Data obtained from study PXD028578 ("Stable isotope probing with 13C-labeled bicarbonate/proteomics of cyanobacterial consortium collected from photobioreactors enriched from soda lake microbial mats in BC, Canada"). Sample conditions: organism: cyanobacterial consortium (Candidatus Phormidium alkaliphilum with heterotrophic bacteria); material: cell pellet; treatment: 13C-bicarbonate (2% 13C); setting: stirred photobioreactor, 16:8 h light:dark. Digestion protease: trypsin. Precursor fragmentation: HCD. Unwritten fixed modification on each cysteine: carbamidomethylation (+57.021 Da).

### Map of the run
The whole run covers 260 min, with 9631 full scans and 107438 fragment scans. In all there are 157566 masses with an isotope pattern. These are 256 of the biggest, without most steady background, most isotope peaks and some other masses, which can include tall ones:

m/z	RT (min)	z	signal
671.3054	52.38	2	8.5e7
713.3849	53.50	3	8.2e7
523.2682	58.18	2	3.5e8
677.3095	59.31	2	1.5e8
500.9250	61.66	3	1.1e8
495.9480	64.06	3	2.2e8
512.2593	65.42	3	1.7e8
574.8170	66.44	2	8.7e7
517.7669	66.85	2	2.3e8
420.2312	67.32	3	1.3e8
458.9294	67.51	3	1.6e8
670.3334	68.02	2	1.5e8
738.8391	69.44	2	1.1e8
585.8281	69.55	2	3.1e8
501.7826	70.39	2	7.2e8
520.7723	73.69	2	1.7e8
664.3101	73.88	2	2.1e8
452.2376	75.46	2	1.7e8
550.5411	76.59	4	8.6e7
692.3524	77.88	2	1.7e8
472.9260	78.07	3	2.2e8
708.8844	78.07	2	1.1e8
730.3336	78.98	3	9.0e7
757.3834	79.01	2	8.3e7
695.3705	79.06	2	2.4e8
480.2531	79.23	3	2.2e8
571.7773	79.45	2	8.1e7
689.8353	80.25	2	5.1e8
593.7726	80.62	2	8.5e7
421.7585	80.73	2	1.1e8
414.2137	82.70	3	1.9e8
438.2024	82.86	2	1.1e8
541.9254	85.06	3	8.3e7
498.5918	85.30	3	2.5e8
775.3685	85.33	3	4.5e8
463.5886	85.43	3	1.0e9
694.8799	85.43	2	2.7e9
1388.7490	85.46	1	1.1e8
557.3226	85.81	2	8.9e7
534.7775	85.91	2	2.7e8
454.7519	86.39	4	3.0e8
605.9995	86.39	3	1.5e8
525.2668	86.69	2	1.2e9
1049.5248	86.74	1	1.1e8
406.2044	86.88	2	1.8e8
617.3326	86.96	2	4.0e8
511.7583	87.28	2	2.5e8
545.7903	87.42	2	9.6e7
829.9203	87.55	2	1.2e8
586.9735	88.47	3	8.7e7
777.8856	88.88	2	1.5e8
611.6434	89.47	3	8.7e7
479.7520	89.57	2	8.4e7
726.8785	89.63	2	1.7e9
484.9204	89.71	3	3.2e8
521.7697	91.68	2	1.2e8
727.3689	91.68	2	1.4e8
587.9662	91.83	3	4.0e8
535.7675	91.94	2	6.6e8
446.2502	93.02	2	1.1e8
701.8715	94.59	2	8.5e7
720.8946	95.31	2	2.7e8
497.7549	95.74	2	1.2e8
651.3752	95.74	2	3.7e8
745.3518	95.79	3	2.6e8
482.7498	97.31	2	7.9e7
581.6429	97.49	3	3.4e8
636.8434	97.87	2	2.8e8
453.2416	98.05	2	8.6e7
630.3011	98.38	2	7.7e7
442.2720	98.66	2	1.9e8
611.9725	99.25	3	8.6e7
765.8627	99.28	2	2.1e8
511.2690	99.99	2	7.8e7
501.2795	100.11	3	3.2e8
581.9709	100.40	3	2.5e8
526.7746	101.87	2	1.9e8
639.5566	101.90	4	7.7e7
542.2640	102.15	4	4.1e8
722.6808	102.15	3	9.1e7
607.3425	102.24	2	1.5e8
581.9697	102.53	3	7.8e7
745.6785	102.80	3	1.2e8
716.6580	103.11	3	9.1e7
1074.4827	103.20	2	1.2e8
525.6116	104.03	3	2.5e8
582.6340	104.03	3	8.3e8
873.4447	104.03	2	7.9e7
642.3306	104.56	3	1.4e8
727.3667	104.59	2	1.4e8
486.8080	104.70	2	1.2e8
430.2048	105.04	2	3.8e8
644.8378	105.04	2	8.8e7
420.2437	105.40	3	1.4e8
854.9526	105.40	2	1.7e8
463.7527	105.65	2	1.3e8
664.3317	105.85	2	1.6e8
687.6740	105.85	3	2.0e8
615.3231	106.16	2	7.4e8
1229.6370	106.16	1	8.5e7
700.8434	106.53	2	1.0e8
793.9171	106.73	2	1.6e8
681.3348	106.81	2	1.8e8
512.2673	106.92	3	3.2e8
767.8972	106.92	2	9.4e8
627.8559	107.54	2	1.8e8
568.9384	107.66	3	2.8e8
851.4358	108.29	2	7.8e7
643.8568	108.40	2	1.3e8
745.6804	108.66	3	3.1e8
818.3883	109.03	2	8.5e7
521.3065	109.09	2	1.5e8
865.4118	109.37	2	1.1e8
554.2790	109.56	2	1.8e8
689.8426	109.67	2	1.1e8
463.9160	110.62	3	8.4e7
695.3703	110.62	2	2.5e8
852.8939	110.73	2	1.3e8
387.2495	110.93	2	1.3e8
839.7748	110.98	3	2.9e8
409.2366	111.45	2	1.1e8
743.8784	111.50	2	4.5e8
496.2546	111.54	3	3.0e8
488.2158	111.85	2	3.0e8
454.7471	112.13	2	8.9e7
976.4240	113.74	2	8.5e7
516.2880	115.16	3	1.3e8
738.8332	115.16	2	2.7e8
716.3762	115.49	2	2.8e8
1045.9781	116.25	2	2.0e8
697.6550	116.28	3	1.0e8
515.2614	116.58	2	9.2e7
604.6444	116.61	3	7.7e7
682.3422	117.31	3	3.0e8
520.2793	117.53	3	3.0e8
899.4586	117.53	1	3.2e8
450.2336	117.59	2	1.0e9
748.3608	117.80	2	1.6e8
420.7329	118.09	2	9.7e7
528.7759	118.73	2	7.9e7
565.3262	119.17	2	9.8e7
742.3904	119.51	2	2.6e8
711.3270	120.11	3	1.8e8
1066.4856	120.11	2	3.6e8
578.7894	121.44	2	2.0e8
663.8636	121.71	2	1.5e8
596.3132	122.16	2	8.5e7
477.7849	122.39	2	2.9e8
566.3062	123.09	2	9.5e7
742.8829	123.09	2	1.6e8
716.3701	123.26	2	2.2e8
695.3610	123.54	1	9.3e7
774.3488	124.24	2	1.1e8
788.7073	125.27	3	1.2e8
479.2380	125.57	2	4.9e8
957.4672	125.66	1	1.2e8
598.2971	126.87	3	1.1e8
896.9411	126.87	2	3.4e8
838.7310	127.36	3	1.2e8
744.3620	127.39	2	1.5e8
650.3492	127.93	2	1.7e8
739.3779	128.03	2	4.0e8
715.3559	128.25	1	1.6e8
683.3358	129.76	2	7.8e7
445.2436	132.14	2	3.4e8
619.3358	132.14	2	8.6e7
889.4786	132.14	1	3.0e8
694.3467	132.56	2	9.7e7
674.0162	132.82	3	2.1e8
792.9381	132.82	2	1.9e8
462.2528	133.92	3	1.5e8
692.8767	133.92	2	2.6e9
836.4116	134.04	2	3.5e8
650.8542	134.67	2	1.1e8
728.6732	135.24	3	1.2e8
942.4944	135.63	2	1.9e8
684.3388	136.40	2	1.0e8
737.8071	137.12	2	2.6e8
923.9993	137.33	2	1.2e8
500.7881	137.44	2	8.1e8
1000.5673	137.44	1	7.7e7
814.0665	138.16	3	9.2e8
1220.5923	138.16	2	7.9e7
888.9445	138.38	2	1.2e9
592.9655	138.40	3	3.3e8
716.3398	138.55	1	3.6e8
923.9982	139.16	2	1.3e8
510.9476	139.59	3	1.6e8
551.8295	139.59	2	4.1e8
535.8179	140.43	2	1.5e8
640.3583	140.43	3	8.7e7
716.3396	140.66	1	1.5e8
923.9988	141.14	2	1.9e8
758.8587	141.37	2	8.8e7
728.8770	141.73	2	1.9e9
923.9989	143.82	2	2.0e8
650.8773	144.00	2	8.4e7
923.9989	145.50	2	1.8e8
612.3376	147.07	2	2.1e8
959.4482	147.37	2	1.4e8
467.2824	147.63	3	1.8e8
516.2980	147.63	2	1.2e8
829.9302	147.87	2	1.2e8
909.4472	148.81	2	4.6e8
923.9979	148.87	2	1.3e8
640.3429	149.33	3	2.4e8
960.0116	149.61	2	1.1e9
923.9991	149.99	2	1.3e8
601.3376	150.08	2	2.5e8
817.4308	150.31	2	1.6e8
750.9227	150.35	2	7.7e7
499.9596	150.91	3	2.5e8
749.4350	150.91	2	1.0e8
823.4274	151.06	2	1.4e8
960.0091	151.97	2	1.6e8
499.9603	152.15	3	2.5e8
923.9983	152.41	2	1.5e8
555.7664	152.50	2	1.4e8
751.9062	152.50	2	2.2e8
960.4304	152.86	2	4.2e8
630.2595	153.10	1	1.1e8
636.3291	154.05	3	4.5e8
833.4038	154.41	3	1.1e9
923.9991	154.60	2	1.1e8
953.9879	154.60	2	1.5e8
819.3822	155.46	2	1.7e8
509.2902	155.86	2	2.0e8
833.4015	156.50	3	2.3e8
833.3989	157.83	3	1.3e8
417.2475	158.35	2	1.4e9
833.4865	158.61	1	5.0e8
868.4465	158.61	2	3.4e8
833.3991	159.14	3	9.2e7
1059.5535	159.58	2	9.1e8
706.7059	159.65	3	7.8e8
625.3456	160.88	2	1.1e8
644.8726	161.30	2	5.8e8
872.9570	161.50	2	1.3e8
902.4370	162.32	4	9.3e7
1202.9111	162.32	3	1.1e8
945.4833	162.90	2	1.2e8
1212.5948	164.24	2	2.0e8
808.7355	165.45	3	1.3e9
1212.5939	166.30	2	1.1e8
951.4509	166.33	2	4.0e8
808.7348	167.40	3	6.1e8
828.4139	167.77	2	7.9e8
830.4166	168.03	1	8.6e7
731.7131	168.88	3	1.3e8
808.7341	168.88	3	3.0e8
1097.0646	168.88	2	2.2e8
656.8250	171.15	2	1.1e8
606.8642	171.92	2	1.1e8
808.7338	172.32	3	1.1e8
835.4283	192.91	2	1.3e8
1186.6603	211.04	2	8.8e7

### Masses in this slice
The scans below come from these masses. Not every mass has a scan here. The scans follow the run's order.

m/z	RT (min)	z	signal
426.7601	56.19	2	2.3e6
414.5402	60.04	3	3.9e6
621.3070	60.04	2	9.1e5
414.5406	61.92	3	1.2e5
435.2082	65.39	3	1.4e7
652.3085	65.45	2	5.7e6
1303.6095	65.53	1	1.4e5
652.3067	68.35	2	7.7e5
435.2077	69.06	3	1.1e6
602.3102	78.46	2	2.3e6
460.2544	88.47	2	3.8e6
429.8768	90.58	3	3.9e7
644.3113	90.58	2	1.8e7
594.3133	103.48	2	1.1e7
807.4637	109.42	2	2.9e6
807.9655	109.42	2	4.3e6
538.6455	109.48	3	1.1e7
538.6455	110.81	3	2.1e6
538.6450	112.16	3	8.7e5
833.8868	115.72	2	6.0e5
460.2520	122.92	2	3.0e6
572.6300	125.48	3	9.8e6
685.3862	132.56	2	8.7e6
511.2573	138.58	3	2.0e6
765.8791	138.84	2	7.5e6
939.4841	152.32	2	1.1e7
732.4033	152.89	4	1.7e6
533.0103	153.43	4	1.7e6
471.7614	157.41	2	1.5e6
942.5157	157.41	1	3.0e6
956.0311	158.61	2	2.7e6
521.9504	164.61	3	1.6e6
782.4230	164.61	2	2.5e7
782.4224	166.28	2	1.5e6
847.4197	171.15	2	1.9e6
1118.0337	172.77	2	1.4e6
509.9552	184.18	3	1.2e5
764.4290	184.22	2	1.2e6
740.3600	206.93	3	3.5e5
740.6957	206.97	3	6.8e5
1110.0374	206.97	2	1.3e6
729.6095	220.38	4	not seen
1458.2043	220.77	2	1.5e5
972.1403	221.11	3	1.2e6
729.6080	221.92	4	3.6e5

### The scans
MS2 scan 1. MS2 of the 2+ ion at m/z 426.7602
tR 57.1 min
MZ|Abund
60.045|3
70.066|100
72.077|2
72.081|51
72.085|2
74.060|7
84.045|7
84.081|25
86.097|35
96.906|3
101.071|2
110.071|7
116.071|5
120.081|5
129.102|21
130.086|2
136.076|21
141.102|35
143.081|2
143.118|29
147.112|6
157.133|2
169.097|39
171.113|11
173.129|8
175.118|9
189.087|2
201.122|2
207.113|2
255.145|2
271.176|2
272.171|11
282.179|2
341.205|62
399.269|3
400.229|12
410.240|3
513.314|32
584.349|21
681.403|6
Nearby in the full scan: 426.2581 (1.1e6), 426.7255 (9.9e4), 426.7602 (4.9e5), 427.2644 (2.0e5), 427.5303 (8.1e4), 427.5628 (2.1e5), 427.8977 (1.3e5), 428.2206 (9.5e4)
Call: VAPAIQPR picked at isotope +1, probability 0.90
Fragment matches:
y1: 175.118
y2: 272.171
y3: 400.229
y4: 513.314
y5: 584.349
y6: 681.403
y6^2: 341.205
b2: 171.113
y2-17: 255.145
a2: 143.118
internal AP-28: 141.102
internal AP: 169.097
internal PAI: 282.179
internal PAIQ: 410.240
imm. P: 70.066
imm. V: 72.081
imm. Q-17: 84.045
imm. L/I: 86.097
imm. Q: 101.071

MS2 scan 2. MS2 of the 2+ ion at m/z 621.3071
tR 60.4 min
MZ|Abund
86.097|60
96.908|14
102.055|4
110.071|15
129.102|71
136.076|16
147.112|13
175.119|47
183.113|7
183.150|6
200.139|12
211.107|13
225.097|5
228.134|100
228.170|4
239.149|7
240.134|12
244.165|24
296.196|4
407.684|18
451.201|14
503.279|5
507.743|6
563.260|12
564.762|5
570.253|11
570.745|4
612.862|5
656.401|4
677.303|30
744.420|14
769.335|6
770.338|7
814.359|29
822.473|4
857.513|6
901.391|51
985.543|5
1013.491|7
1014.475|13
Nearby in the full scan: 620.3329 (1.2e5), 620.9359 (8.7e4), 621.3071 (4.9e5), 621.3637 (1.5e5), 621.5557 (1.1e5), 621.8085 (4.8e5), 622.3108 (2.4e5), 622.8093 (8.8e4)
Call: LNISHNCLDR, probability 0.99
Fragment matches:
y1: 175.119
y4: 563.260
y5: 677.303
y6: 814.359
y6^2: 407.684
y7: 901.391
y7^2: 451.201
y8: 1014.475
y8^2: 507.743
y9^2: 564.762
b2: 228.134
b2-17: 211.107
a2: 200.139
internal SH: 225.097
imm. L/I: 86.097
imm. H: 110.071

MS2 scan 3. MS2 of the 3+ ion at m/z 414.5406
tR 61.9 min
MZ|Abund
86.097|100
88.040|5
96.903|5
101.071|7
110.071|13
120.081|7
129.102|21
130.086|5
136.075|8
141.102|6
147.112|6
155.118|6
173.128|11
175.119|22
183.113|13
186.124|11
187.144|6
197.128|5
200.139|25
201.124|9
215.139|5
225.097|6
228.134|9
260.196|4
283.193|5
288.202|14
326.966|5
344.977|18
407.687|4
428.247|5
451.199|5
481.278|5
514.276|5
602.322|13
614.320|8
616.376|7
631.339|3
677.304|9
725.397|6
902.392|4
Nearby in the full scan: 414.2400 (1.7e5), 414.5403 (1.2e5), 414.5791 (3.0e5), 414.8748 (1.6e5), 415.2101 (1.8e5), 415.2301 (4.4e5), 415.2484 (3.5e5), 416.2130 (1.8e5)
The same neutral mass as scan 2, in a different charge state, but 2 min later. Recurring here: that scan's b2, y1, y5, y6^2 and y7^2.
Call: LNISHNCLDR, probability 0.98
Fragment matches:
y1: 175.119
y5: 677.304
y6^2: 407.687
y7^2: 451.199
b2: 228.134
b4: 428.247
a2: 200.139
internal IS-28: 173.128
internal IS-18: 183.113
internal IS: 201.124
internal SH: 225.097
imm. L/I: 86.097
imm. D: 88.040
imm. H: 110.071

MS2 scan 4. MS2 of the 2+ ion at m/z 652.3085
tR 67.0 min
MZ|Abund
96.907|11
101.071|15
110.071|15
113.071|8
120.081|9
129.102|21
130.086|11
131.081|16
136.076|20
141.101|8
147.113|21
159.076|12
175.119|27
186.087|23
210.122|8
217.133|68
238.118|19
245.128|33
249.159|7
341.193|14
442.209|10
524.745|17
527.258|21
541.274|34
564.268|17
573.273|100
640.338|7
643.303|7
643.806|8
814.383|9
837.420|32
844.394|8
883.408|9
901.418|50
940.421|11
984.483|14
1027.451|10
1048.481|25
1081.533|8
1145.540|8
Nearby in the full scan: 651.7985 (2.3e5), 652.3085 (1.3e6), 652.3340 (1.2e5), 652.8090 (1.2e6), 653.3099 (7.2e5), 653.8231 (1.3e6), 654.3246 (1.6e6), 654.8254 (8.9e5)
Call: GTPFGGM[Oxidation]LGEGHK, probability 0.99
Fragment matches:
y1: 147.113
y3: 341.193
y5: 527.258
y6: 640.338
y8: 844.394
y9: 901.418
y10: 1048.481
y10^2: 524.745
y11: 1145.540
y11^2: 573.273
b2: 159.076
y1-18: 129.102
y1-17: 130.086
y9-64: 837.420
y9-18: 883.408
y10-64: 984.483
y11-64: 1081.533
y11-64^2: 541.274
y11-18^2: 564.268
b3-18: 238.118
b5-18: 442.209
a2: 131.081
p-18^2: 643.303
internal PF-28: 217.133
internal PF: 245.128
imm. H: 110.071
imm. F: 120.081
p-18^2 isotope: 643.806

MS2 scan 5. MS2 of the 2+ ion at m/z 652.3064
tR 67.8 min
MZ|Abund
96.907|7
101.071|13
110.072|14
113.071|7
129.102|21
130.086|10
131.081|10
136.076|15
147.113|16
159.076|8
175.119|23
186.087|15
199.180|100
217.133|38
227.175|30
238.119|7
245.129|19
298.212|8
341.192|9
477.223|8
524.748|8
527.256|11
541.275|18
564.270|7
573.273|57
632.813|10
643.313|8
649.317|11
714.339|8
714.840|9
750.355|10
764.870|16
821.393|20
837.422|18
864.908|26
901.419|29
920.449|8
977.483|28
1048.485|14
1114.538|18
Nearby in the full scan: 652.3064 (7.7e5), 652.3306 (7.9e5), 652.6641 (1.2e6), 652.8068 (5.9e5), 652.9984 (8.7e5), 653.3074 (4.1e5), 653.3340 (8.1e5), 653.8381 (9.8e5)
The same precursor as scan 4. Shared peaks include scan 4's b2, y1, y3, y5, y9, y10, y10^2 and y11^2.
Call: GTPFGGM[Oxidation]LGEGHK, probability 0.99
Fragment matches:
y1: 147.113
y3: 341.192
y5: 527.256
y9: 901.419
y10: 1048.485
y10^2: 524.748
y11^2: 573.273
b2: 159.076
y1-18: 129.102
y1-17: 130.086
y9-64: 837.422
y11-64^2: 541.275
y11-18^2: 564.270
b3-18: 238.119
a2: 131.081
imm. H: 110.072
Apparently also in the isolation window: IIAETGAGQHGVATATACAR [z=3] - y1 175.119, b2 227.175, b3 298.212, y4 477.223, y7 750.355, y8 821.393, y10 977.483, y11 1114.538

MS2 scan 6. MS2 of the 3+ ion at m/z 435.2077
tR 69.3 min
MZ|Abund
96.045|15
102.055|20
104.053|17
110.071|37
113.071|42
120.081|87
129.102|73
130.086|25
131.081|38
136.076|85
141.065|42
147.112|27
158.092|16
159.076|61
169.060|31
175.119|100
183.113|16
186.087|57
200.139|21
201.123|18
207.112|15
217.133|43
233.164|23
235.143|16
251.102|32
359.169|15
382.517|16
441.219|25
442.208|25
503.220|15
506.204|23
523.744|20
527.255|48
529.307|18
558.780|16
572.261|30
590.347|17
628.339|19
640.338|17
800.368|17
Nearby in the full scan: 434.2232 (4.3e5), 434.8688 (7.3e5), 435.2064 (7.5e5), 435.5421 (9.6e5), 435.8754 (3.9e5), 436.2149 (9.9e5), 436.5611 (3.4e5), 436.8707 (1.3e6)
The same neutral mass as scan 4, in a different charge state, but 2 min later. Recurring here: scan 4's b2, y1, y5 and y6.
Call: GTPFGGM[Oxidation]LGEGHK, probability 0.90
Fragment matches:
y1: 147.112
y5: 527.255
y6: 640.338
y11^3: 382.517
b2: 159.076
y1-18: 129.102
y1-17: 130.086
b2-18: 141.065
b5-18: 442.208
a2: 131.081
internal PFGG: 359.169
internal PFGGM[Oxidation]: 506.204
imm. E: 102.055
imm. M: 104.053
imm. H: 110.071
imm. F: 120.081

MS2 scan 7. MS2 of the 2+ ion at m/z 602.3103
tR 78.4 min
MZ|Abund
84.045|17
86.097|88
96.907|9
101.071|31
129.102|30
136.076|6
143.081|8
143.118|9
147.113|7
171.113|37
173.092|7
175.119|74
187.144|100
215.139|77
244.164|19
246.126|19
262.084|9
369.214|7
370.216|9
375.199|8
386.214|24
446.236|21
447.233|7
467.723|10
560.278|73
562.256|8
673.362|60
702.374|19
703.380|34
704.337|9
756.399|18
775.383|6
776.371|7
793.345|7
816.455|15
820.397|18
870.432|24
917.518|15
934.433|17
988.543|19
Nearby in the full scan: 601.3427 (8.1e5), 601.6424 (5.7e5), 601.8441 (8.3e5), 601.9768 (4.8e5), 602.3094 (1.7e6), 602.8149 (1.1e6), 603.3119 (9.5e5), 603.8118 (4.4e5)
Call: IGVNM[Oxidation]INAAER, probability 0.99
Fragment matches:
y1: 175.119
y3: 375.199
y4: 446.236
y5: 560.278
y6: 673.362
y7: 820.397
y8: 934.433
y8^2: 467.723
b2: 171.113
y7-64: 756.399
a2: 143.118
internal AA: 143.081
internal NM[Oxidation]: 262.084
imm. E-18: 84.045
imm. L/I: 86.097

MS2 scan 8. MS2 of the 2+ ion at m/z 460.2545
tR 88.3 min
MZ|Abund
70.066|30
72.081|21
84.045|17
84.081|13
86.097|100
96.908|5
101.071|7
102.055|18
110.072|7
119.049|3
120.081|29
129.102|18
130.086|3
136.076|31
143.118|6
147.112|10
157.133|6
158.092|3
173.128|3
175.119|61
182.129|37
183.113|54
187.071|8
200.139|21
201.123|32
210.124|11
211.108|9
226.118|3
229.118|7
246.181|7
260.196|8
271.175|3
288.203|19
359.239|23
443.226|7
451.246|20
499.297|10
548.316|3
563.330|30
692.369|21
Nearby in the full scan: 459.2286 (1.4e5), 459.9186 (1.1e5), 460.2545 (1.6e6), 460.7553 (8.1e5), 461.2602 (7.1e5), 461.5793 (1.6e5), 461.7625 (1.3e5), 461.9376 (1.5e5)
Call: QVEGFAIR, probability 0.99
Fragment matches:
y1: 175.119
y2: 288.203
y3: 359.239
y5: 563.330
y6: 692.369
y1-17: 158.092
y2-17: 271.175
b2-18: 210.124
b2-17: 211.108
a1: 101.071
a2: 200.139
p-18^2: 451.246
internal EG: 187.071
internal VE-28: 201.123
internal VE: 229.118
imm. V: 72.081
imm. E-18: 84.045
imm. L/I: 86.097
imm. E: 102.055
imm. F: 120.081

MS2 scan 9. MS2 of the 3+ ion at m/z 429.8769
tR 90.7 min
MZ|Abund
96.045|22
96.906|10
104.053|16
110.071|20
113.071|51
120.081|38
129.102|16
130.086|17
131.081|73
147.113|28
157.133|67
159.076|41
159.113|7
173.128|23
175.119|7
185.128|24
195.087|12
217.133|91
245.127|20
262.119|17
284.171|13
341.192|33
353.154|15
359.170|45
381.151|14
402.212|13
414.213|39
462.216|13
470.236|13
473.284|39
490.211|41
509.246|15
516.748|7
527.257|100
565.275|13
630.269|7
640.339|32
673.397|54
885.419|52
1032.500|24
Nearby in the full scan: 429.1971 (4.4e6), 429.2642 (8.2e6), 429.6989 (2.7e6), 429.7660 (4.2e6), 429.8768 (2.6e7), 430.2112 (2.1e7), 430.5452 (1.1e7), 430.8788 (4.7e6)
Compared with scan 5, the neutral mass is about 15.99 Da lighter. Recurring here: scan 5's b2, y1, y3 and y5. Moved by the same mass, divided by the ion's charge: that scan's y9 to 885.419, y10 to 1032.500, y10^2 to 516.748, y11^2 to 565.275.
Call: GTPFGGMLGEGHK, probability 0.99
Fragment matches:
y1: 147.113
y2: 284.171
y3: 341.192
y4: 470.236
y5: 527.257
y6: 640.339
y9: 885.419
y10: 1032.500
y10^2: 516.748
y11^2: 565.275
b2: 159.076
y1-18: 129.102
y1-17: 130.086
y5-18: 509.246
b7-18: 630.269
a2: 131.081
internal GH: 195.087
internal PF-28: 217.133
internal PF: 245.127
internal FGG: 262.119
internal PFGG: 359.170
internal GEGH: 381.151
internal PFGGM: 490.211
imm. M: 104.053
imm. H: 110.071
imm. F: 120.081

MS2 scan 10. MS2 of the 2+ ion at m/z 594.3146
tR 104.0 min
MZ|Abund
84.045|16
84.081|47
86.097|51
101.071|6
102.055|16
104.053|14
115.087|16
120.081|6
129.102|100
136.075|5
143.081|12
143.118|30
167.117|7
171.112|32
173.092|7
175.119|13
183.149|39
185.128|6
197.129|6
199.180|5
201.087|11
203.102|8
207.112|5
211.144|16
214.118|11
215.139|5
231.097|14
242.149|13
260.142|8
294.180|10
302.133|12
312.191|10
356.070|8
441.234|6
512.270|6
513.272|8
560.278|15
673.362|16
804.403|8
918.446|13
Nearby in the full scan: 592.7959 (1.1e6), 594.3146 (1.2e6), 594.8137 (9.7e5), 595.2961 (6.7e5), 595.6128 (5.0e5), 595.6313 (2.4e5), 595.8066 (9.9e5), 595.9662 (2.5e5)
Against scan 7, this peptide measures about 15.99 Da lighter. Recurring here: that scan's b2, y1, y5 and y6. Moved by the same mass: scan 7's y7 to 804.403, y8 to 918.446.
Call: IGVNMINAAER, probability 0.99
Fragment matches:
y1: 175.119
y5: 560.278
y6: 673.362
y7: 804.403
y8: 918.446
b2: 171.112
a2: 143.118
imm. E-18: 84.045
imm. L/I: 86.097
imm. E: 102.055
imm. M: 104.053

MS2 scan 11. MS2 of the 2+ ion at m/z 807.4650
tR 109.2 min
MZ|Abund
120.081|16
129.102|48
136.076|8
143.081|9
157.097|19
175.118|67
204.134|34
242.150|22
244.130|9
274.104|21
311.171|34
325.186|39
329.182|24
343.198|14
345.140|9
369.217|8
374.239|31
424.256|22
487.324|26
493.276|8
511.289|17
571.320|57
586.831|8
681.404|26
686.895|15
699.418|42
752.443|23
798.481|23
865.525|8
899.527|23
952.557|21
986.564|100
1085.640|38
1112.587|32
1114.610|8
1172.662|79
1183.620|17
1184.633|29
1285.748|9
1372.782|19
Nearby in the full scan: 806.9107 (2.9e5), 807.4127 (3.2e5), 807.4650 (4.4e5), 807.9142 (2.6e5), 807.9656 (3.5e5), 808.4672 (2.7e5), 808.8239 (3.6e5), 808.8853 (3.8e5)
Call: AAVSLSVSTVKPLADR, probability 0.99
Fragment matches:
y1: 175.118
y5: 571.320
y6: 699.418
y7: 798.481
y8: 899.527
y9: 986.564
y10: 1085.640
y11: 1172.662
y11^2: 586.831
y12: 1285.748
y13: 1372.782
y13^2: 686.895
b2: 143.081
b3: 242.150
b4: 329.182
y6-18: 681.404
b4-18: 311.171
b5-18: 424.256
b6-18: 511.289

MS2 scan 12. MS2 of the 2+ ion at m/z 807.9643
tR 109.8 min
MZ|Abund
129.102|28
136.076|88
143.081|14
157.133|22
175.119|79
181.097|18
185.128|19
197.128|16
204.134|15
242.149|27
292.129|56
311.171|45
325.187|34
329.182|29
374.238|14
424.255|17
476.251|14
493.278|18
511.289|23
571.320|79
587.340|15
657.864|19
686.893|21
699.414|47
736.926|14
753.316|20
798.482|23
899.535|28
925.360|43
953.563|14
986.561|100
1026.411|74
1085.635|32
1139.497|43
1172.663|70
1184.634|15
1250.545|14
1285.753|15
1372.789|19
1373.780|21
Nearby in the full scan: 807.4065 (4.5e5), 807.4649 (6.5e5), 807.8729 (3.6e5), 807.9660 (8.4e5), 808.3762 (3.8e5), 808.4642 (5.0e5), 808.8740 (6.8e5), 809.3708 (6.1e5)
Call: AAVSLSVSTVKPLADR picked at isotope +1, probability 0.99
Fragment matches:
y1: 175.119
y5: 571.320
y6: 699.414
y7: 798.482
y8: 899.535
y9: 986.561
y10: 1085.635
y11: 1172.663
y12: 1285.753
y13: 1372.789
y13^2: 686.893
b2: 143.081
b3: 242.149
b4: 329.182
b4-18: 311.171
b5-18: 424.255
b6-18: 511.289
internal LA-28: 157.133
internal LA: 185.128

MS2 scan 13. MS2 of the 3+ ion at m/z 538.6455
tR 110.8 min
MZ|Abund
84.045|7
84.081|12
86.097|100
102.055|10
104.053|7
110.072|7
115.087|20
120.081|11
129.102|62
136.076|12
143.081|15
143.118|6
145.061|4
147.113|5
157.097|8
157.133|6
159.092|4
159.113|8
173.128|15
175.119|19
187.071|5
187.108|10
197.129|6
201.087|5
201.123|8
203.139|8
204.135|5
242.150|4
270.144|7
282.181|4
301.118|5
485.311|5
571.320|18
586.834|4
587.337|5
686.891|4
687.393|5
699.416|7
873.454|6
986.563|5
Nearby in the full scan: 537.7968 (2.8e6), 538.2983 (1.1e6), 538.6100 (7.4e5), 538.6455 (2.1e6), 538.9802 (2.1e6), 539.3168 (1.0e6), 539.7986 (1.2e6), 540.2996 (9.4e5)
Same neutral mass as scan 11, in a different charge state, but 2 min later. The peaks in common include scan 11's b2, b3, y1, y5, y6, y9, y11^2 and y13^2.
Call: AAVSLSVSTVKPLADR, probability 0.90
Fragment matches:
y1: 175.119
y5: 571.320
y6: 699.416
y9: 986.563
y11^2: 586.834
y13^2: 686.891
b2: 143.081
b3: 242.150
a2: 115.087
internal VS-28: 159.113
internal SL-28: 173.128
internal AD: 187.071
internal VS: 187.108
internal SL: 201.123
internal PLA: 282.181
imm. K-17: 84.081
imm. L/I: 86.097
y11^2 isotope: 587.337
y13^2 isotope: 687.393

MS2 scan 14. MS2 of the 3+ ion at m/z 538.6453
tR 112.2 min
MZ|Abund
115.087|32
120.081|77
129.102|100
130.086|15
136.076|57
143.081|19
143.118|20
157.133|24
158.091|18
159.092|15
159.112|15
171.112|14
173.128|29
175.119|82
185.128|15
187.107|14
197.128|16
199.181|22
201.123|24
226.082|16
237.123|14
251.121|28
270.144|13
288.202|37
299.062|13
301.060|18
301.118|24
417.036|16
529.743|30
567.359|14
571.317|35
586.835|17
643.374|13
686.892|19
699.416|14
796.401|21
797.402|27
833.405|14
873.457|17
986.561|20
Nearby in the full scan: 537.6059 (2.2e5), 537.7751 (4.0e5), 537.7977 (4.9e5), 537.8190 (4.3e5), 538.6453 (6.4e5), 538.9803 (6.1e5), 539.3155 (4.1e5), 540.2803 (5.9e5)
The same precursor as scan 13. Recurring here: that scan's b2, y1, y5, y6, y9, y11^2 and y13^2.
Call: AAVSLSVSTVKPLADR, probability 0.99
Fragment matches:
y1: 175.119
y5: 571.317
y6: 699.416
y9: 986.561
y11^2: 586.835
y12^2: 643.374
y13^2: 686.892
b2: 143.081
y1-17: 158.091
a2: 115.087

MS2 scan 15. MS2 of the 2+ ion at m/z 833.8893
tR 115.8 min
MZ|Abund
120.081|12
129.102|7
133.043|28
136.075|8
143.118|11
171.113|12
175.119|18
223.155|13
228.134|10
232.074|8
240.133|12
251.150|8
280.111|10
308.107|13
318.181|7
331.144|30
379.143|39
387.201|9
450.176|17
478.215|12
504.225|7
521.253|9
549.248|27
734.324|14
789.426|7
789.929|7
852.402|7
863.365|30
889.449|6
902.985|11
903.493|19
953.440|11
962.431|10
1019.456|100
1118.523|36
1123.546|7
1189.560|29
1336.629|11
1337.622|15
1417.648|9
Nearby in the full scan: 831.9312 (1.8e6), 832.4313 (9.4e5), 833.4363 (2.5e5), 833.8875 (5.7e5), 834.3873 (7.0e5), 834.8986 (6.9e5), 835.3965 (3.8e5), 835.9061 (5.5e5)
Call: VACFAVGVENANMER, probability 0.99
Fragment matches:
y1: 175.119
y6: 734.324
y7: 863.365
y8: 962.431
y9: 1019.456
y11: 1189.560
y12: 1336.629
b2: 171.113
b3: 331.144
b4: 478.215
b5: 549.248
b11: 1118.523
a2: 143.118
a5: 521.253
internal AVG: 228.134
internal AC: 232.074
internal CF-28: 280.111
internal CF: 308.107
internal FAV: 318.181
internal ACF: 379.143
internal ACFA: 450.176
imm. F: 120.081
imm. C(cam): 133.043
y12 isotope: 1337.622

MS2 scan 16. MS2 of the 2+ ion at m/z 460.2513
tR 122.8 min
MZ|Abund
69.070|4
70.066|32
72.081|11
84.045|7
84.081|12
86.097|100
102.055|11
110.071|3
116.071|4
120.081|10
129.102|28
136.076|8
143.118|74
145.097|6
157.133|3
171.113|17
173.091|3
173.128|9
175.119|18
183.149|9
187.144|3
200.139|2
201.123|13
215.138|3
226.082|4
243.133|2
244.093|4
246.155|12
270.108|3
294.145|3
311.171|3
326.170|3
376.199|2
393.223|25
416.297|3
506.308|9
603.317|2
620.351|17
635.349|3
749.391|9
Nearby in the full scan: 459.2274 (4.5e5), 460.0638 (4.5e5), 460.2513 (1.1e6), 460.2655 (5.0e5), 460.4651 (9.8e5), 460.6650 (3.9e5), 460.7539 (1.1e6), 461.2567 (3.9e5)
Call: QVEGFAIR, probability 0.75 / other, probability 0.25
Fragment matches:
y1: 175.119
y4: 506.308
a2: 200.139
imm. V: 72.081
imm. E-18: 84.045
imm. L/I: 86.097
imm. E: 102.055
imm. F: 120.081

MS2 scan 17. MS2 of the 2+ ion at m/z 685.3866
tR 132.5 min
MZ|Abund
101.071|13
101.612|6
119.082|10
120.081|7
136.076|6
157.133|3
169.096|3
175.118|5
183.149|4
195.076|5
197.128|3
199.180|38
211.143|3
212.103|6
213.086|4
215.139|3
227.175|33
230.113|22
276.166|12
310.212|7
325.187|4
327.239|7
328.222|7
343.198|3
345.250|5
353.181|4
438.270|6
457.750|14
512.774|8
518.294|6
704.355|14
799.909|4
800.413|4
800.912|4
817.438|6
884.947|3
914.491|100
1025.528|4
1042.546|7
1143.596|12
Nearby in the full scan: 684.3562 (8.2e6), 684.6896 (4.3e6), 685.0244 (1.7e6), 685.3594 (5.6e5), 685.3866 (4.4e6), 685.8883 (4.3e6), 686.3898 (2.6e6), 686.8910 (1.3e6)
Call: LLTQPLGELE[Methyl]SR, probability 0.65 / LLTQPLGELESR[Methyl], probability 0.15 / other, probability 0.20
Same sequence; the site is what is uncertain.
Fragment matches (first sequence):
y1: 175.118
y4: 518.294
y6: 704.355
y7: 817.438
y8: 914.491
y8^2: 457.750
y9: 1042.546
y10: 1143.596
b2: 227.175
b3: 328.222
y7-17: 800.413
y9-17: 1025.528
y9-18^2: 512.774
b3-18: 310.212
b4-18: 438.270
a2: 199.180
internal PL-28: 183.149
internal LT-18: 197.128
internal PL: 211.143
internal TQ-18: 212.103
internal LT: 215.139
internal TQ: 230.113
internal LTQ-18: 325.187
internal LTQ: 343.198
imm. Q: 101.071

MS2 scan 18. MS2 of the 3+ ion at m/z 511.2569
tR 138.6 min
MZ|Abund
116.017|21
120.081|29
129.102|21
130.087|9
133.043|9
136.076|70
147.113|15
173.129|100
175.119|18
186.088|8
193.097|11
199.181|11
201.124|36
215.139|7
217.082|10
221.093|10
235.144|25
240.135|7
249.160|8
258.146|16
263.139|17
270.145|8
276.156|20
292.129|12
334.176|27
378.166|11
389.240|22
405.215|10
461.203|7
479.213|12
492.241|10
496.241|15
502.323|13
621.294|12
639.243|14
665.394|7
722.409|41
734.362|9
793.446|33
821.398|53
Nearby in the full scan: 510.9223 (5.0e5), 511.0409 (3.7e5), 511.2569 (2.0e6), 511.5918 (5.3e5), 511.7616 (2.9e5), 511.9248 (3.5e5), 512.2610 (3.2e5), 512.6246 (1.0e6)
Call: YVDTCVAGYLIEK picked at isotope +1, probability 0.99
Fragment matches:
y1: 147.113
y2: 276.156
y3: 389.240
y4: 502.323
y5: 665.394
y6: 722.409
y7: 793.446
b2: 263.139
b3: 378.166
b4: 479.213
b5: 639.243
y1-18: 129.102
y1-17: 130.087
y2-18: 258.146
b4-18: 461.203
a2: 235.144
internal GY-28: 193.097
internal DT: 217.082
internal GY: 221.093
internal AGY: 292.129
internal GYL: 334.176
internal AGYL: 405.215
imm. C(cam): 133.043
imm. Y: 136.076

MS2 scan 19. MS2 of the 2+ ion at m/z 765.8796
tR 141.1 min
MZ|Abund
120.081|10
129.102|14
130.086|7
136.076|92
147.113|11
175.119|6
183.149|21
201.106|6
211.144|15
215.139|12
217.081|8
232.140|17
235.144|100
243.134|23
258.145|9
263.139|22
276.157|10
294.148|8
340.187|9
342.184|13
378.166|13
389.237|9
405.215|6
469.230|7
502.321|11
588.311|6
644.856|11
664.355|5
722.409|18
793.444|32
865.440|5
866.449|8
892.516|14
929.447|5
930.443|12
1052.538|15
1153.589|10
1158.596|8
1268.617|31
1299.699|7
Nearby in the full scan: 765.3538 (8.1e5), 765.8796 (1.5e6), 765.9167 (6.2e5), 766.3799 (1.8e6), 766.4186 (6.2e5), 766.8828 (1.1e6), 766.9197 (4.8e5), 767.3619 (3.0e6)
Call: YVDTCVAGYLIEK, probability 0.99
Fragment matches:
y1: 147.113
y2: 276.157
y3: 389.237
y4: 502.321
y6: 722.409
y7: 793.444
y8: 892.516
y9: 1052.538
y10: 1153.589
y11: 1268.617
b2: 263.139
b3: 378.166
y1-18: 129.102
y1-17: 130.086
y2-18: 258.145
a2: 235.144
internal IE-28: 215.139
internal DT: 217.081
internal IE: 243.134
internal AGYL: 405.215
imm. Y: 136.076

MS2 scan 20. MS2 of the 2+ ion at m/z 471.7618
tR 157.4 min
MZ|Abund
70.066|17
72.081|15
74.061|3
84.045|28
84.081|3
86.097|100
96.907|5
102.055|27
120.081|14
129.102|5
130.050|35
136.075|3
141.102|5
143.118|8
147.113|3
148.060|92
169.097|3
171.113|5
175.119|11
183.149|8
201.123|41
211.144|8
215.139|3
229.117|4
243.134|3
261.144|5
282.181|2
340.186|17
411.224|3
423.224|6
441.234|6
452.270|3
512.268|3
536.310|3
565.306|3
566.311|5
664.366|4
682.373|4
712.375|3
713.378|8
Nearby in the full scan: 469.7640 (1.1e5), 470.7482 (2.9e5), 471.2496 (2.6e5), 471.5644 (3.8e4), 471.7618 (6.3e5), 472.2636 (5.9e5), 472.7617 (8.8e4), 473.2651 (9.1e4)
Call: APLETLGLE, probability 0.99
Fragment matches:
y1: 148.060
y2: 261.144
b2: 169.097
b3: 282.181
b4: 411.224
b5: 512.268
b7: 682.373
y1-18: 130.050
y2-18: 243.134
b7-18: 664.366
a2: 141.102
internal LG-28: 143.118
internal LG: 171.113
internal PL-28: 183.149
internal PL: 211.144
internal TL: 215.139
internal PLE: 340.186
internal PLET: 441.234
imm. P: 70.066
imm. T: 74.061
imm. E-18: 84.045
imm. L/I: 86.097
imm. E: 102.055

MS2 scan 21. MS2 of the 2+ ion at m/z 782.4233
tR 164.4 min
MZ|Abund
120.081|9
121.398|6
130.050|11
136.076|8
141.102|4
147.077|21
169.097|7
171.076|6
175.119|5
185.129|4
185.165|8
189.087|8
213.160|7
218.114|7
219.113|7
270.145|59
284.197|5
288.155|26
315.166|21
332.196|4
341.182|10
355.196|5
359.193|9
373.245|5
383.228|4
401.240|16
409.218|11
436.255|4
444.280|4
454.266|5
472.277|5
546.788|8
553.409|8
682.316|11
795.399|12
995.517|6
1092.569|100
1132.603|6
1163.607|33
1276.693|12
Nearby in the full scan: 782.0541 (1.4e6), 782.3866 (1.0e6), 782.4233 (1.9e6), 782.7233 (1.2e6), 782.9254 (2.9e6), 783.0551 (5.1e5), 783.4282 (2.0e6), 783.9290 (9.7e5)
Call: STVIAPSILSADFSR, probability 0.99
Fragment matches:
y1: 175.119
y3: 409.218
y6: 682.316
y7: 795.399
y9: 995.517
y10: 1092.569
y10^2: 546.788
y11: 1163.607
y12: 1276.693
b2: 189.087
b3: 288.155
b4: 401.240
b5: 472.277
b2-18: 171.076
b3-18: 270.145
b4-18: 383.228
b5-18: 454.266
a4: 373.245
a5: 444.280
internal AP-28: 141.102
internal AP: 169.097
internal IA: 185.129
internal VI-28: 185.165
internal VI: 213.160
internal VIA: 284.197
imm. F: 120.081

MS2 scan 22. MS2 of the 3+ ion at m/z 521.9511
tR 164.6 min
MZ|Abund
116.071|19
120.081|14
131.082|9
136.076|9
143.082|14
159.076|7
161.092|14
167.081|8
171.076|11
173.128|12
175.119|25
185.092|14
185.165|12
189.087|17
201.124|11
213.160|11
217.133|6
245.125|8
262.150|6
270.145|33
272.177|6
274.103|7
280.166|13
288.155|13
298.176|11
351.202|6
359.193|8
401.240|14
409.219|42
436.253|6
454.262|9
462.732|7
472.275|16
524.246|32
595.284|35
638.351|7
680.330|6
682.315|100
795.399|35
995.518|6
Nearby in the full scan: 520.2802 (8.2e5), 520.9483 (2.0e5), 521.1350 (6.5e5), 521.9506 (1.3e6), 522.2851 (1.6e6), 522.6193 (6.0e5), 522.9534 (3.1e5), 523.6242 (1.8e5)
Same neutral mass as scan 21, at another charge and at about the same time. Recurring here: that scan's b3, b4, b5, y1, y3, y6, y7 and y9.
Call: STVIAPSILSADFSR, probability 0.99
Fragment matches:
y1: 175.119
y2: 262.150
y3: 409.219
y4: 524.246
y5: 595.284
y6: 682.315
y7: 795.399
y9: 995.518
b2: 189.087
b3: 288.155
b4: 401.240
b5: 472.275
y2-17: 245.125
b2-18: 171.076
b3-18: 270.145
b5-18: 454.262
b7-18: 638.351
a2: 161.092
internal SA-28: 131.082
internal SA: 159.076
internal PS-18: 167.081
internal TV-28: 173.128
internal PS: 185.092
internal VI-28: 185.165
internal TV: 201.124
internal VI: 213.160
internal SAD: 274.103
internal PSI-18: 280.166
internal PSI: 298.176
imm. F: 120.081

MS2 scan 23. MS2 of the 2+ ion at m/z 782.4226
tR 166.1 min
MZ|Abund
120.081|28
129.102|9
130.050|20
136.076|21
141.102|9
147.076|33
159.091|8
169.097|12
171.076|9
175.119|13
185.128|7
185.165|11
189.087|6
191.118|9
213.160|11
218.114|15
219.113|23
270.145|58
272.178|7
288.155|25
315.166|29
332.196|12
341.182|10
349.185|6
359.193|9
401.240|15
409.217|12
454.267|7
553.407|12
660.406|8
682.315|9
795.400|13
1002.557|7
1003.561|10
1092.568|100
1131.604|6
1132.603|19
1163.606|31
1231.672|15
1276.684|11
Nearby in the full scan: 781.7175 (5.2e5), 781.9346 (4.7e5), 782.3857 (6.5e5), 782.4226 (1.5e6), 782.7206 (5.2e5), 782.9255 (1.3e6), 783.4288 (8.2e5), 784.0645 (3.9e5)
The same neutral mass as scan 22, at another charge, but 2 min later. The peaks in common include that scan's b2, b3, b4, y1, y3, y6 and y7.
Call: STVIAPSILSADFSR, probability 0.99
Fragment matches:
y1: 175.119
y3: 409.217
y6: 682.315
y7: 795.400
y10: 1092.568
y11: 1163.606
y12: 1276.684
b2: 189.087
b3: 288.155
b4: 401.240
b2-18: 171.076
b3-18: 270.145
b5-18: 454.267
internal AP-28: 141.102
internal AP: 169.097
internal IA: 185.128
internal VI-28: 185.165
internal VI: 213.160
imm. F: 120.081

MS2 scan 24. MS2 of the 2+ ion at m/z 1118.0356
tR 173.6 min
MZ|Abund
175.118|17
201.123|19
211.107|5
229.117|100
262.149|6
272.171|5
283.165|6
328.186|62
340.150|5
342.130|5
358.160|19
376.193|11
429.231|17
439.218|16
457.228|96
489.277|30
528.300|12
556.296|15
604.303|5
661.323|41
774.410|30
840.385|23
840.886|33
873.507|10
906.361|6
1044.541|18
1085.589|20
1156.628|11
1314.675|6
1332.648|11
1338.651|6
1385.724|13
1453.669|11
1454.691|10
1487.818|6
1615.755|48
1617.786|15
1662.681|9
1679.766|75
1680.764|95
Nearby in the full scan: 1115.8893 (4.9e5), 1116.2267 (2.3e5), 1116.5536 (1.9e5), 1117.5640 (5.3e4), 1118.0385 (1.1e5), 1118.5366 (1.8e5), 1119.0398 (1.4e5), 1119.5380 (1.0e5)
Call: VEVEVPEDFM[Oxidation]GNVIGDLNSR, probability 0.99
Fragment matches:
y1: 175.118
y2: 262.149
y3: 376.193
y4: 489.277
y5: 604.303
y6: 661.323
y7: 774.410
y10: 1044.541
y12: 1338.651
y13: 1453.669
y15: 1679.766
y15^2: 840.385
b2: 229.117
b3: 328.186
b4: 457.228
b5: 556.296
b2-18: 211.107
b4-18: 439.218
a2: 201.123
a4: 429.231
a5: 528.300
internal EVE-18: 340.150
internal PED: 342.130
internal EVE: 358.160
y15^2 isotope: 840.886
y15 isotope: 1680.764

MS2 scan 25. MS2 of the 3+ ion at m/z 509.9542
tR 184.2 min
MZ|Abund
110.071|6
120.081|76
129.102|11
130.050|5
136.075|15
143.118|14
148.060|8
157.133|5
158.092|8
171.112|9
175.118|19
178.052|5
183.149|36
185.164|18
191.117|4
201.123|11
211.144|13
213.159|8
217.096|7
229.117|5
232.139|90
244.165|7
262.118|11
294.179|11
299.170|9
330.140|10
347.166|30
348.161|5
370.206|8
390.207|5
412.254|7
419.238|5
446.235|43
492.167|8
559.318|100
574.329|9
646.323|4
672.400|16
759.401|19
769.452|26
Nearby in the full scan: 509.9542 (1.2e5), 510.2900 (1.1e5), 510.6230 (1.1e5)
Call: LGIQAFEPILVDGR, probability 0.99
Fragment matches:
y1: 175.118
y2: 232.139
y3: 347.166
y4: 446.235
y5: 559.318
y6: 672.400
y7: 769.452
b2: 171.112
b4: 412.254
b7: 759.401
y1-17: 158.092
y3-17: 330.140
a2: 143.118
internal PI-28: 183.149
internal LV-28: 185.164
internal PI: 211.144
internal LV: 213.159
internal GIQ: 299.170
internal GIQA: 370.206
imm. F: 120.081

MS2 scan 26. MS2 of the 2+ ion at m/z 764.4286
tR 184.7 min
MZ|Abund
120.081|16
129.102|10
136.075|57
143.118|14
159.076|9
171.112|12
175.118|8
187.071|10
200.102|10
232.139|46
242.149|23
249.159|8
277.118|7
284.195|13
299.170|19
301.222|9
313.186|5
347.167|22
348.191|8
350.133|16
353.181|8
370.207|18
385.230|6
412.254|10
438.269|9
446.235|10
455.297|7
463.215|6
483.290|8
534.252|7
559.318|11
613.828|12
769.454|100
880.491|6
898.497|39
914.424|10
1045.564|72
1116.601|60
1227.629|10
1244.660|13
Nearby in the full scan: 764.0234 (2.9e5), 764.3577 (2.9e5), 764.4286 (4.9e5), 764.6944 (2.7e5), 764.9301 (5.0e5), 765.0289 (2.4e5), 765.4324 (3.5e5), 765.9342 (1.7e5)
Same neutral mass as scan 25, in a different charge state and at about the same time. Recurring here: that scan's b2, b4, y1, y2, y3, y4, y5 and y7.
Call: LGIQAFEPILVDGR, probability 0.99
Fragment matches:
y1: 175.118
y2: 232.139
y3: 347.167
y4: 446.235
y5: 559.318
y7: 769.454
y7^2: 385.230
y8: 898.497
y9: 1045.564
y10: 1116.601
y11: 1244.660
b2: 171.112
b3: 284.195
b4: 412.254
b5: 483.290
y8-18: 880.491
y11-17: 1227.629
y11-18^2: 613.828
a2: 143.118
a5: 455.297
internal QA: 200.102
internal IQ: 242.149
internal FE: 277.118
internal GIQ: 299.170
internal IQA: 313.186
internal GIQA: 370.207
imm. F: 120.081

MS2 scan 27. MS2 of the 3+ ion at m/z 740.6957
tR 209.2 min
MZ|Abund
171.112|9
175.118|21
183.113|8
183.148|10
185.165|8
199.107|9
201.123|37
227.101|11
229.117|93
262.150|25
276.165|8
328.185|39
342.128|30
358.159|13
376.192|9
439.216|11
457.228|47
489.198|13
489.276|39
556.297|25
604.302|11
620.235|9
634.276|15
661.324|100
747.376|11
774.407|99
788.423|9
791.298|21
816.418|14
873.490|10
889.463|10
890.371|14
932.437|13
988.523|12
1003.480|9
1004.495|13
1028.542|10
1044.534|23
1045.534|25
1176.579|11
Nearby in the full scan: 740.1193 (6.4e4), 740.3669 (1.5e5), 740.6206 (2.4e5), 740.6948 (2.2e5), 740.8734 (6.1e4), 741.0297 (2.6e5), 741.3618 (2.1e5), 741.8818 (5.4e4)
Call: VEVEVPEDFMGNVIGDLNSR picked at isotope +1, probability 0.98
Fragment matches:
y1: 175.118
y2: 262.150
y3: 376.192
y4: 489.276
y5: 604.302
y6: 661.324
y7: 774.407
y10: 1044.534
b2: 229.117
b3: 328.185
b4: 457.228
b5: 556.297
b4-18: 439.216
a2: 201.123
internal IG: 171.112
internal PE-28: 199.107
internal PE: 227.101
internal PED: 342.128
internal EVE: 358.159
internal PEDF: 489.198
internal PEDFM: 620.235
y10 isotope: 1045.534

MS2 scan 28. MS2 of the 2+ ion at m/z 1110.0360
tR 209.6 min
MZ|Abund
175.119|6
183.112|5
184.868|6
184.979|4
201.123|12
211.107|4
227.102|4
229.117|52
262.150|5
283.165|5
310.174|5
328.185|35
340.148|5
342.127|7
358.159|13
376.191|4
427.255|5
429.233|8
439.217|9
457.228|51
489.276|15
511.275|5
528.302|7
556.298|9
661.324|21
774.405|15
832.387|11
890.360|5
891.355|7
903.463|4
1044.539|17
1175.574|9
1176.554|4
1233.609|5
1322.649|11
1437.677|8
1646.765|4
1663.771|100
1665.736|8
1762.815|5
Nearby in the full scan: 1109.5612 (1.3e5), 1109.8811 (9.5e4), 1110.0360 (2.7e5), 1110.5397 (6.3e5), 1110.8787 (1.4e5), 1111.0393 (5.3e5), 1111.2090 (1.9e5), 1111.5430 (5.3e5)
Relative to scan 24, this peptide measures about 16.00 Da lighter. Shared peaks include scan 24's b5, y1, y2, y3, y4, y6, y7 and y10. Moved by the same mass, divided by the ion's charge: that scan's y12 to 1322.649, y13 to 1437.677, y15 to 1663.771, y15^2 to 832.387.
Call: VEVEVPEDFMGNVIGDLNSR, probability 0.99
Fragment matches:
y1: 175.119
y2: 262.150
y3: 376.191
y4: 489.276
y6: 661.324
y7: 774.405
y10: 1044.539
y11: 1175.574
y12: 1322.649
y13: 1437.677
y15: 1663.771
y15^2: 832.387
b2: 229.117
b3: 328.185
b4: 457.228
b5: 556.298
b2-18: 211.107
b3-18: 310.174
b4-18: 439.217
a2: 201.123
a4: 429.233
a5: 528.302
internal PE: 227.102
internal EVE-18: 340.148
internal PED: 342.127
internal EVE: 358.159

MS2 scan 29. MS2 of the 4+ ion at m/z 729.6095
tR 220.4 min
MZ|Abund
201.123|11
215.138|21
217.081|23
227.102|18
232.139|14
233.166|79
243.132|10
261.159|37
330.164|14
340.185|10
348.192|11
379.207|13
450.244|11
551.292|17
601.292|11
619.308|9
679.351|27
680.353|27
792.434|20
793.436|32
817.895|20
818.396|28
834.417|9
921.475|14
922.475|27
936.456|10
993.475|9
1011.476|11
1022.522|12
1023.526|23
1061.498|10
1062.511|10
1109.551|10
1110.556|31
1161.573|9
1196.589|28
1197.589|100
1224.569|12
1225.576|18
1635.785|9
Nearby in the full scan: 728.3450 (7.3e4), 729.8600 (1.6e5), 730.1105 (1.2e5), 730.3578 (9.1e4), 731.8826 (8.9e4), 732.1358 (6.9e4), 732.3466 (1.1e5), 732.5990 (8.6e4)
Call: AGFETLIEAGYQPELAYFECLHEVK picked at isotope +1, probability 0.60 / other, probability 0.40
Fragment matches:
y8: 1061.498
y9: 1224.569
y13^2: 817.895
b6: 619.308
y20-17^2: 1196.589
b6-18: 601.292
y13^2 isotope: 818.396
y9 isotope: 1225.576

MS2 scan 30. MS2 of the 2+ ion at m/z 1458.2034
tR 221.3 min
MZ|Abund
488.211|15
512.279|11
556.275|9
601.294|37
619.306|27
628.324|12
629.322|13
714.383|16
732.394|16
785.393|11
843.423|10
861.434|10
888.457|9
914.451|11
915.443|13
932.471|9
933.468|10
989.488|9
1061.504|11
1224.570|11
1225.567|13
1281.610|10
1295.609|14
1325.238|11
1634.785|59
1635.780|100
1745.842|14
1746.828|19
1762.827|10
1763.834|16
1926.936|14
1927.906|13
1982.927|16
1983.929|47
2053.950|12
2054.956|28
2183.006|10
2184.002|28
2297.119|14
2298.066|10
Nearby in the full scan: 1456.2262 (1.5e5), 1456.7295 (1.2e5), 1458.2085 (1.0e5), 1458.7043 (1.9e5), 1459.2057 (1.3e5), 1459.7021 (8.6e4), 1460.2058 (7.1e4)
Call: AGFETLIEAGYQPELAYFECLHEVK picked at isotope +1, probability 0.95
Fragment matches:
y4: 512.279
y6: 785.393
y7: 914.451
y8: 1061.504
y9: 1224.570
y10: 1295.609
y13: 1634.785
y14: 1762.827
y16: 1982.927
y17: 2053.950
y18: 2183.006
b6: 619.306
b7: 732.394
b8: 861.434
b9: 932.471
b10: 989.488
b5-18: 488.211
b6-18: 601.294
b7-18: 714.383
b8-18: 843.423
b18-17: 1983.929
b9 isotope: 933.468
y9 isotope: 1225.567
y13 isotope: 1635.780
y14 isotope: 1763.834
y17 isotope: 2054.956
y18 isotope: 2184.002

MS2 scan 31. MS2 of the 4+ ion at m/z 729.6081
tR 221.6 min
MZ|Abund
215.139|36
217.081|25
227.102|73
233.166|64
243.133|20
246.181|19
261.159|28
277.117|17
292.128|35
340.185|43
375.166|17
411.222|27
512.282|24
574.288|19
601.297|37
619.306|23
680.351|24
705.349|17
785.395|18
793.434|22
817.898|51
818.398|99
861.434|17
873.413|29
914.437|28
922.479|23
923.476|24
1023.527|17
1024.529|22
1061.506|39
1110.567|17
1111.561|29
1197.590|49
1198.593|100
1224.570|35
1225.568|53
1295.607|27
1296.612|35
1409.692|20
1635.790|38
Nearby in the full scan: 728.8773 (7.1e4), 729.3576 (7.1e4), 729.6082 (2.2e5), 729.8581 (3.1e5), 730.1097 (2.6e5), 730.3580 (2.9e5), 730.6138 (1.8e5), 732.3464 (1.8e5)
Call: AGFETLIEAGYQPELAYFECLHEVK picked at isotope +1, probability 0.90
Fragment matches:
y2: 246.181
y4: 512.282
y6: 785.395
y7: 914.437
y8: 1061.506
y9: 1224.570
y10: 1295.607
y13^2: 817.898
b6: 619.306
b8: 861.434
y14-17^2: 873.413
b6-18: 601.297
internal AGY: 292.128
internal PEL: 340.185
internal PELA: 411.222
internal PELAY: 574.288
y13^2 isotope: 818.398
y9 isotope: 1225.568
y10 isotope: 1296.612

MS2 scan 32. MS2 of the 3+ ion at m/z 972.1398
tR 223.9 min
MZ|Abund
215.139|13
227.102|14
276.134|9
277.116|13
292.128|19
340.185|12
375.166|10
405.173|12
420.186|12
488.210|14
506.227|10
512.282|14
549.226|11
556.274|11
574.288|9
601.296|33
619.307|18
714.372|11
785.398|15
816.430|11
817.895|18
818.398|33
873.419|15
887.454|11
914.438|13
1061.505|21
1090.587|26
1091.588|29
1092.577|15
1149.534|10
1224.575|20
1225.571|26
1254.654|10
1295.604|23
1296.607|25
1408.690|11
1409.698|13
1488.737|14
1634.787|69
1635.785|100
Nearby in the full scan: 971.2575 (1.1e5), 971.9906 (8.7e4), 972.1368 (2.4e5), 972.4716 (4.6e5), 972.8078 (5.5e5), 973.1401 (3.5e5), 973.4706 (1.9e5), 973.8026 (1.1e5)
Call: AGFETLIEAGYQPELAYFECLHEVK, probability 0.99
Fragment matches:
y4: 512.282
y6: 785.398
y7: 914.438
y8: 1061.505
y9: 1224.575
y10: 1295.604
y11: 1408.690
y13: 1634.787
y13^2: 817.895
b3: 276.134
b4: 405.173
b5: 506.227
b6: 619.307
y14-17^2: 873.419
b5-18: 488.210
b6-18: 601.296
internal TL: 215.139
internal PE: 227.102
internal FE: 277.116
internal YQ: 292.128
internal PEL: 340.185
internal AGYQ: 420.186
internal PELAY: 574.288
y13^2 isotope: 818.398
y9 isotope: 1225.571
y10 isotope: 1296.607
y11 isotope: 1409.698
y13 isotope: 1635.785

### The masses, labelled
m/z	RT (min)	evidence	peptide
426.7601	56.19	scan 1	VAPAIQPR picked at isotope +1
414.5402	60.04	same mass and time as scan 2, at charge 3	LNISHNCLDR
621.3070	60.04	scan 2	LNISHNCLDR
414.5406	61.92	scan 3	LNISHNCLDR
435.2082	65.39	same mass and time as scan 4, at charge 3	GTPFGGM[Oxidation]LGEGHK
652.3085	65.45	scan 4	GTPFGGM[Oxidation]LGEGHK
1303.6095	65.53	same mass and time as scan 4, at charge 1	GTPFGGM[Oxidation]LGEGHK
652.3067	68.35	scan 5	GTPFGGM[Oxidation]LGEGHK
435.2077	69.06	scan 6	GTPFGGM[Oxidation]LGEGHK
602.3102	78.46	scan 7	IGVNM[Oxidation]INAAER
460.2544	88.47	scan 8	QVEGFAIR
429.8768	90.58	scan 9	GTPFGGMLGEGHK
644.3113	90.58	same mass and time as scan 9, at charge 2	GTPFGGMLGEGHK
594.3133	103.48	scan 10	IGVNMINAAER
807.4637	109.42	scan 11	AAVSLSVSTVKPLADR
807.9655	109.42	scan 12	AAVSLSVSTVKPLADR picked at isotope +1
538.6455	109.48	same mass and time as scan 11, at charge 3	AAVSLSVSTVKPLADR
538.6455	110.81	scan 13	AAVSLSVSTVKPLADR
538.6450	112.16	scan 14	AAVSLSVSTVKPLADR
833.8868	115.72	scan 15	VACFAVGVENANMER
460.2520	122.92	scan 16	QVEGFAIR (uncertain)
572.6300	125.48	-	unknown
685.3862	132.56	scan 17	LLTQPLGELE[Methyl]SR (uncertain)
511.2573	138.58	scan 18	YVDTCVAGYLIEK picked at isotope +1
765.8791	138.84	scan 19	YVDTCVAGYLIEK
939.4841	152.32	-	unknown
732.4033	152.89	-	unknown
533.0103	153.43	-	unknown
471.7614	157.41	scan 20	APLETLGLE
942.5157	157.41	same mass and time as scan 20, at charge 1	APLETLGLE
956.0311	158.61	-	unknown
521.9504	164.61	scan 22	STVIAPSILSADFSR
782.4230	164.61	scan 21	STVIAPSILSADFSR
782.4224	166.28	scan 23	STVIAPSILSADFSR
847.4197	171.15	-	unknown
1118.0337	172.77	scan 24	VEVEVPEDFM[Oxidation]GNVIGDLNSR
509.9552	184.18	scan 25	LGIQAFEPILVDGR
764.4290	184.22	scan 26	LGIQAFEPILVDGR
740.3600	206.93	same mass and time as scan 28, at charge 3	VEVEVPEDFMGNVIGDLNSR
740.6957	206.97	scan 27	VEVEVPEDFMGNVIGDLNSR picked at isotope +1
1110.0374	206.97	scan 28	VEVEVPEDFMGNVIGDLNSR
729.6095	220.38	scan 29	AGFETLIEAGYQPELAYFECLHEVK picked at isotope +1 (uncertain)
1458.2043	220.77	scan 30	AGFETLIEAGYQPELAYFECLHEVK picked at isotope +1
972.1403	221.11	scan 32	AGFETLIEAGYQPELAYFECLHEVK
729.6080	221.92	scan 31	AGFETLIEAGYQPELAYFECLHEVK picked at isotope +1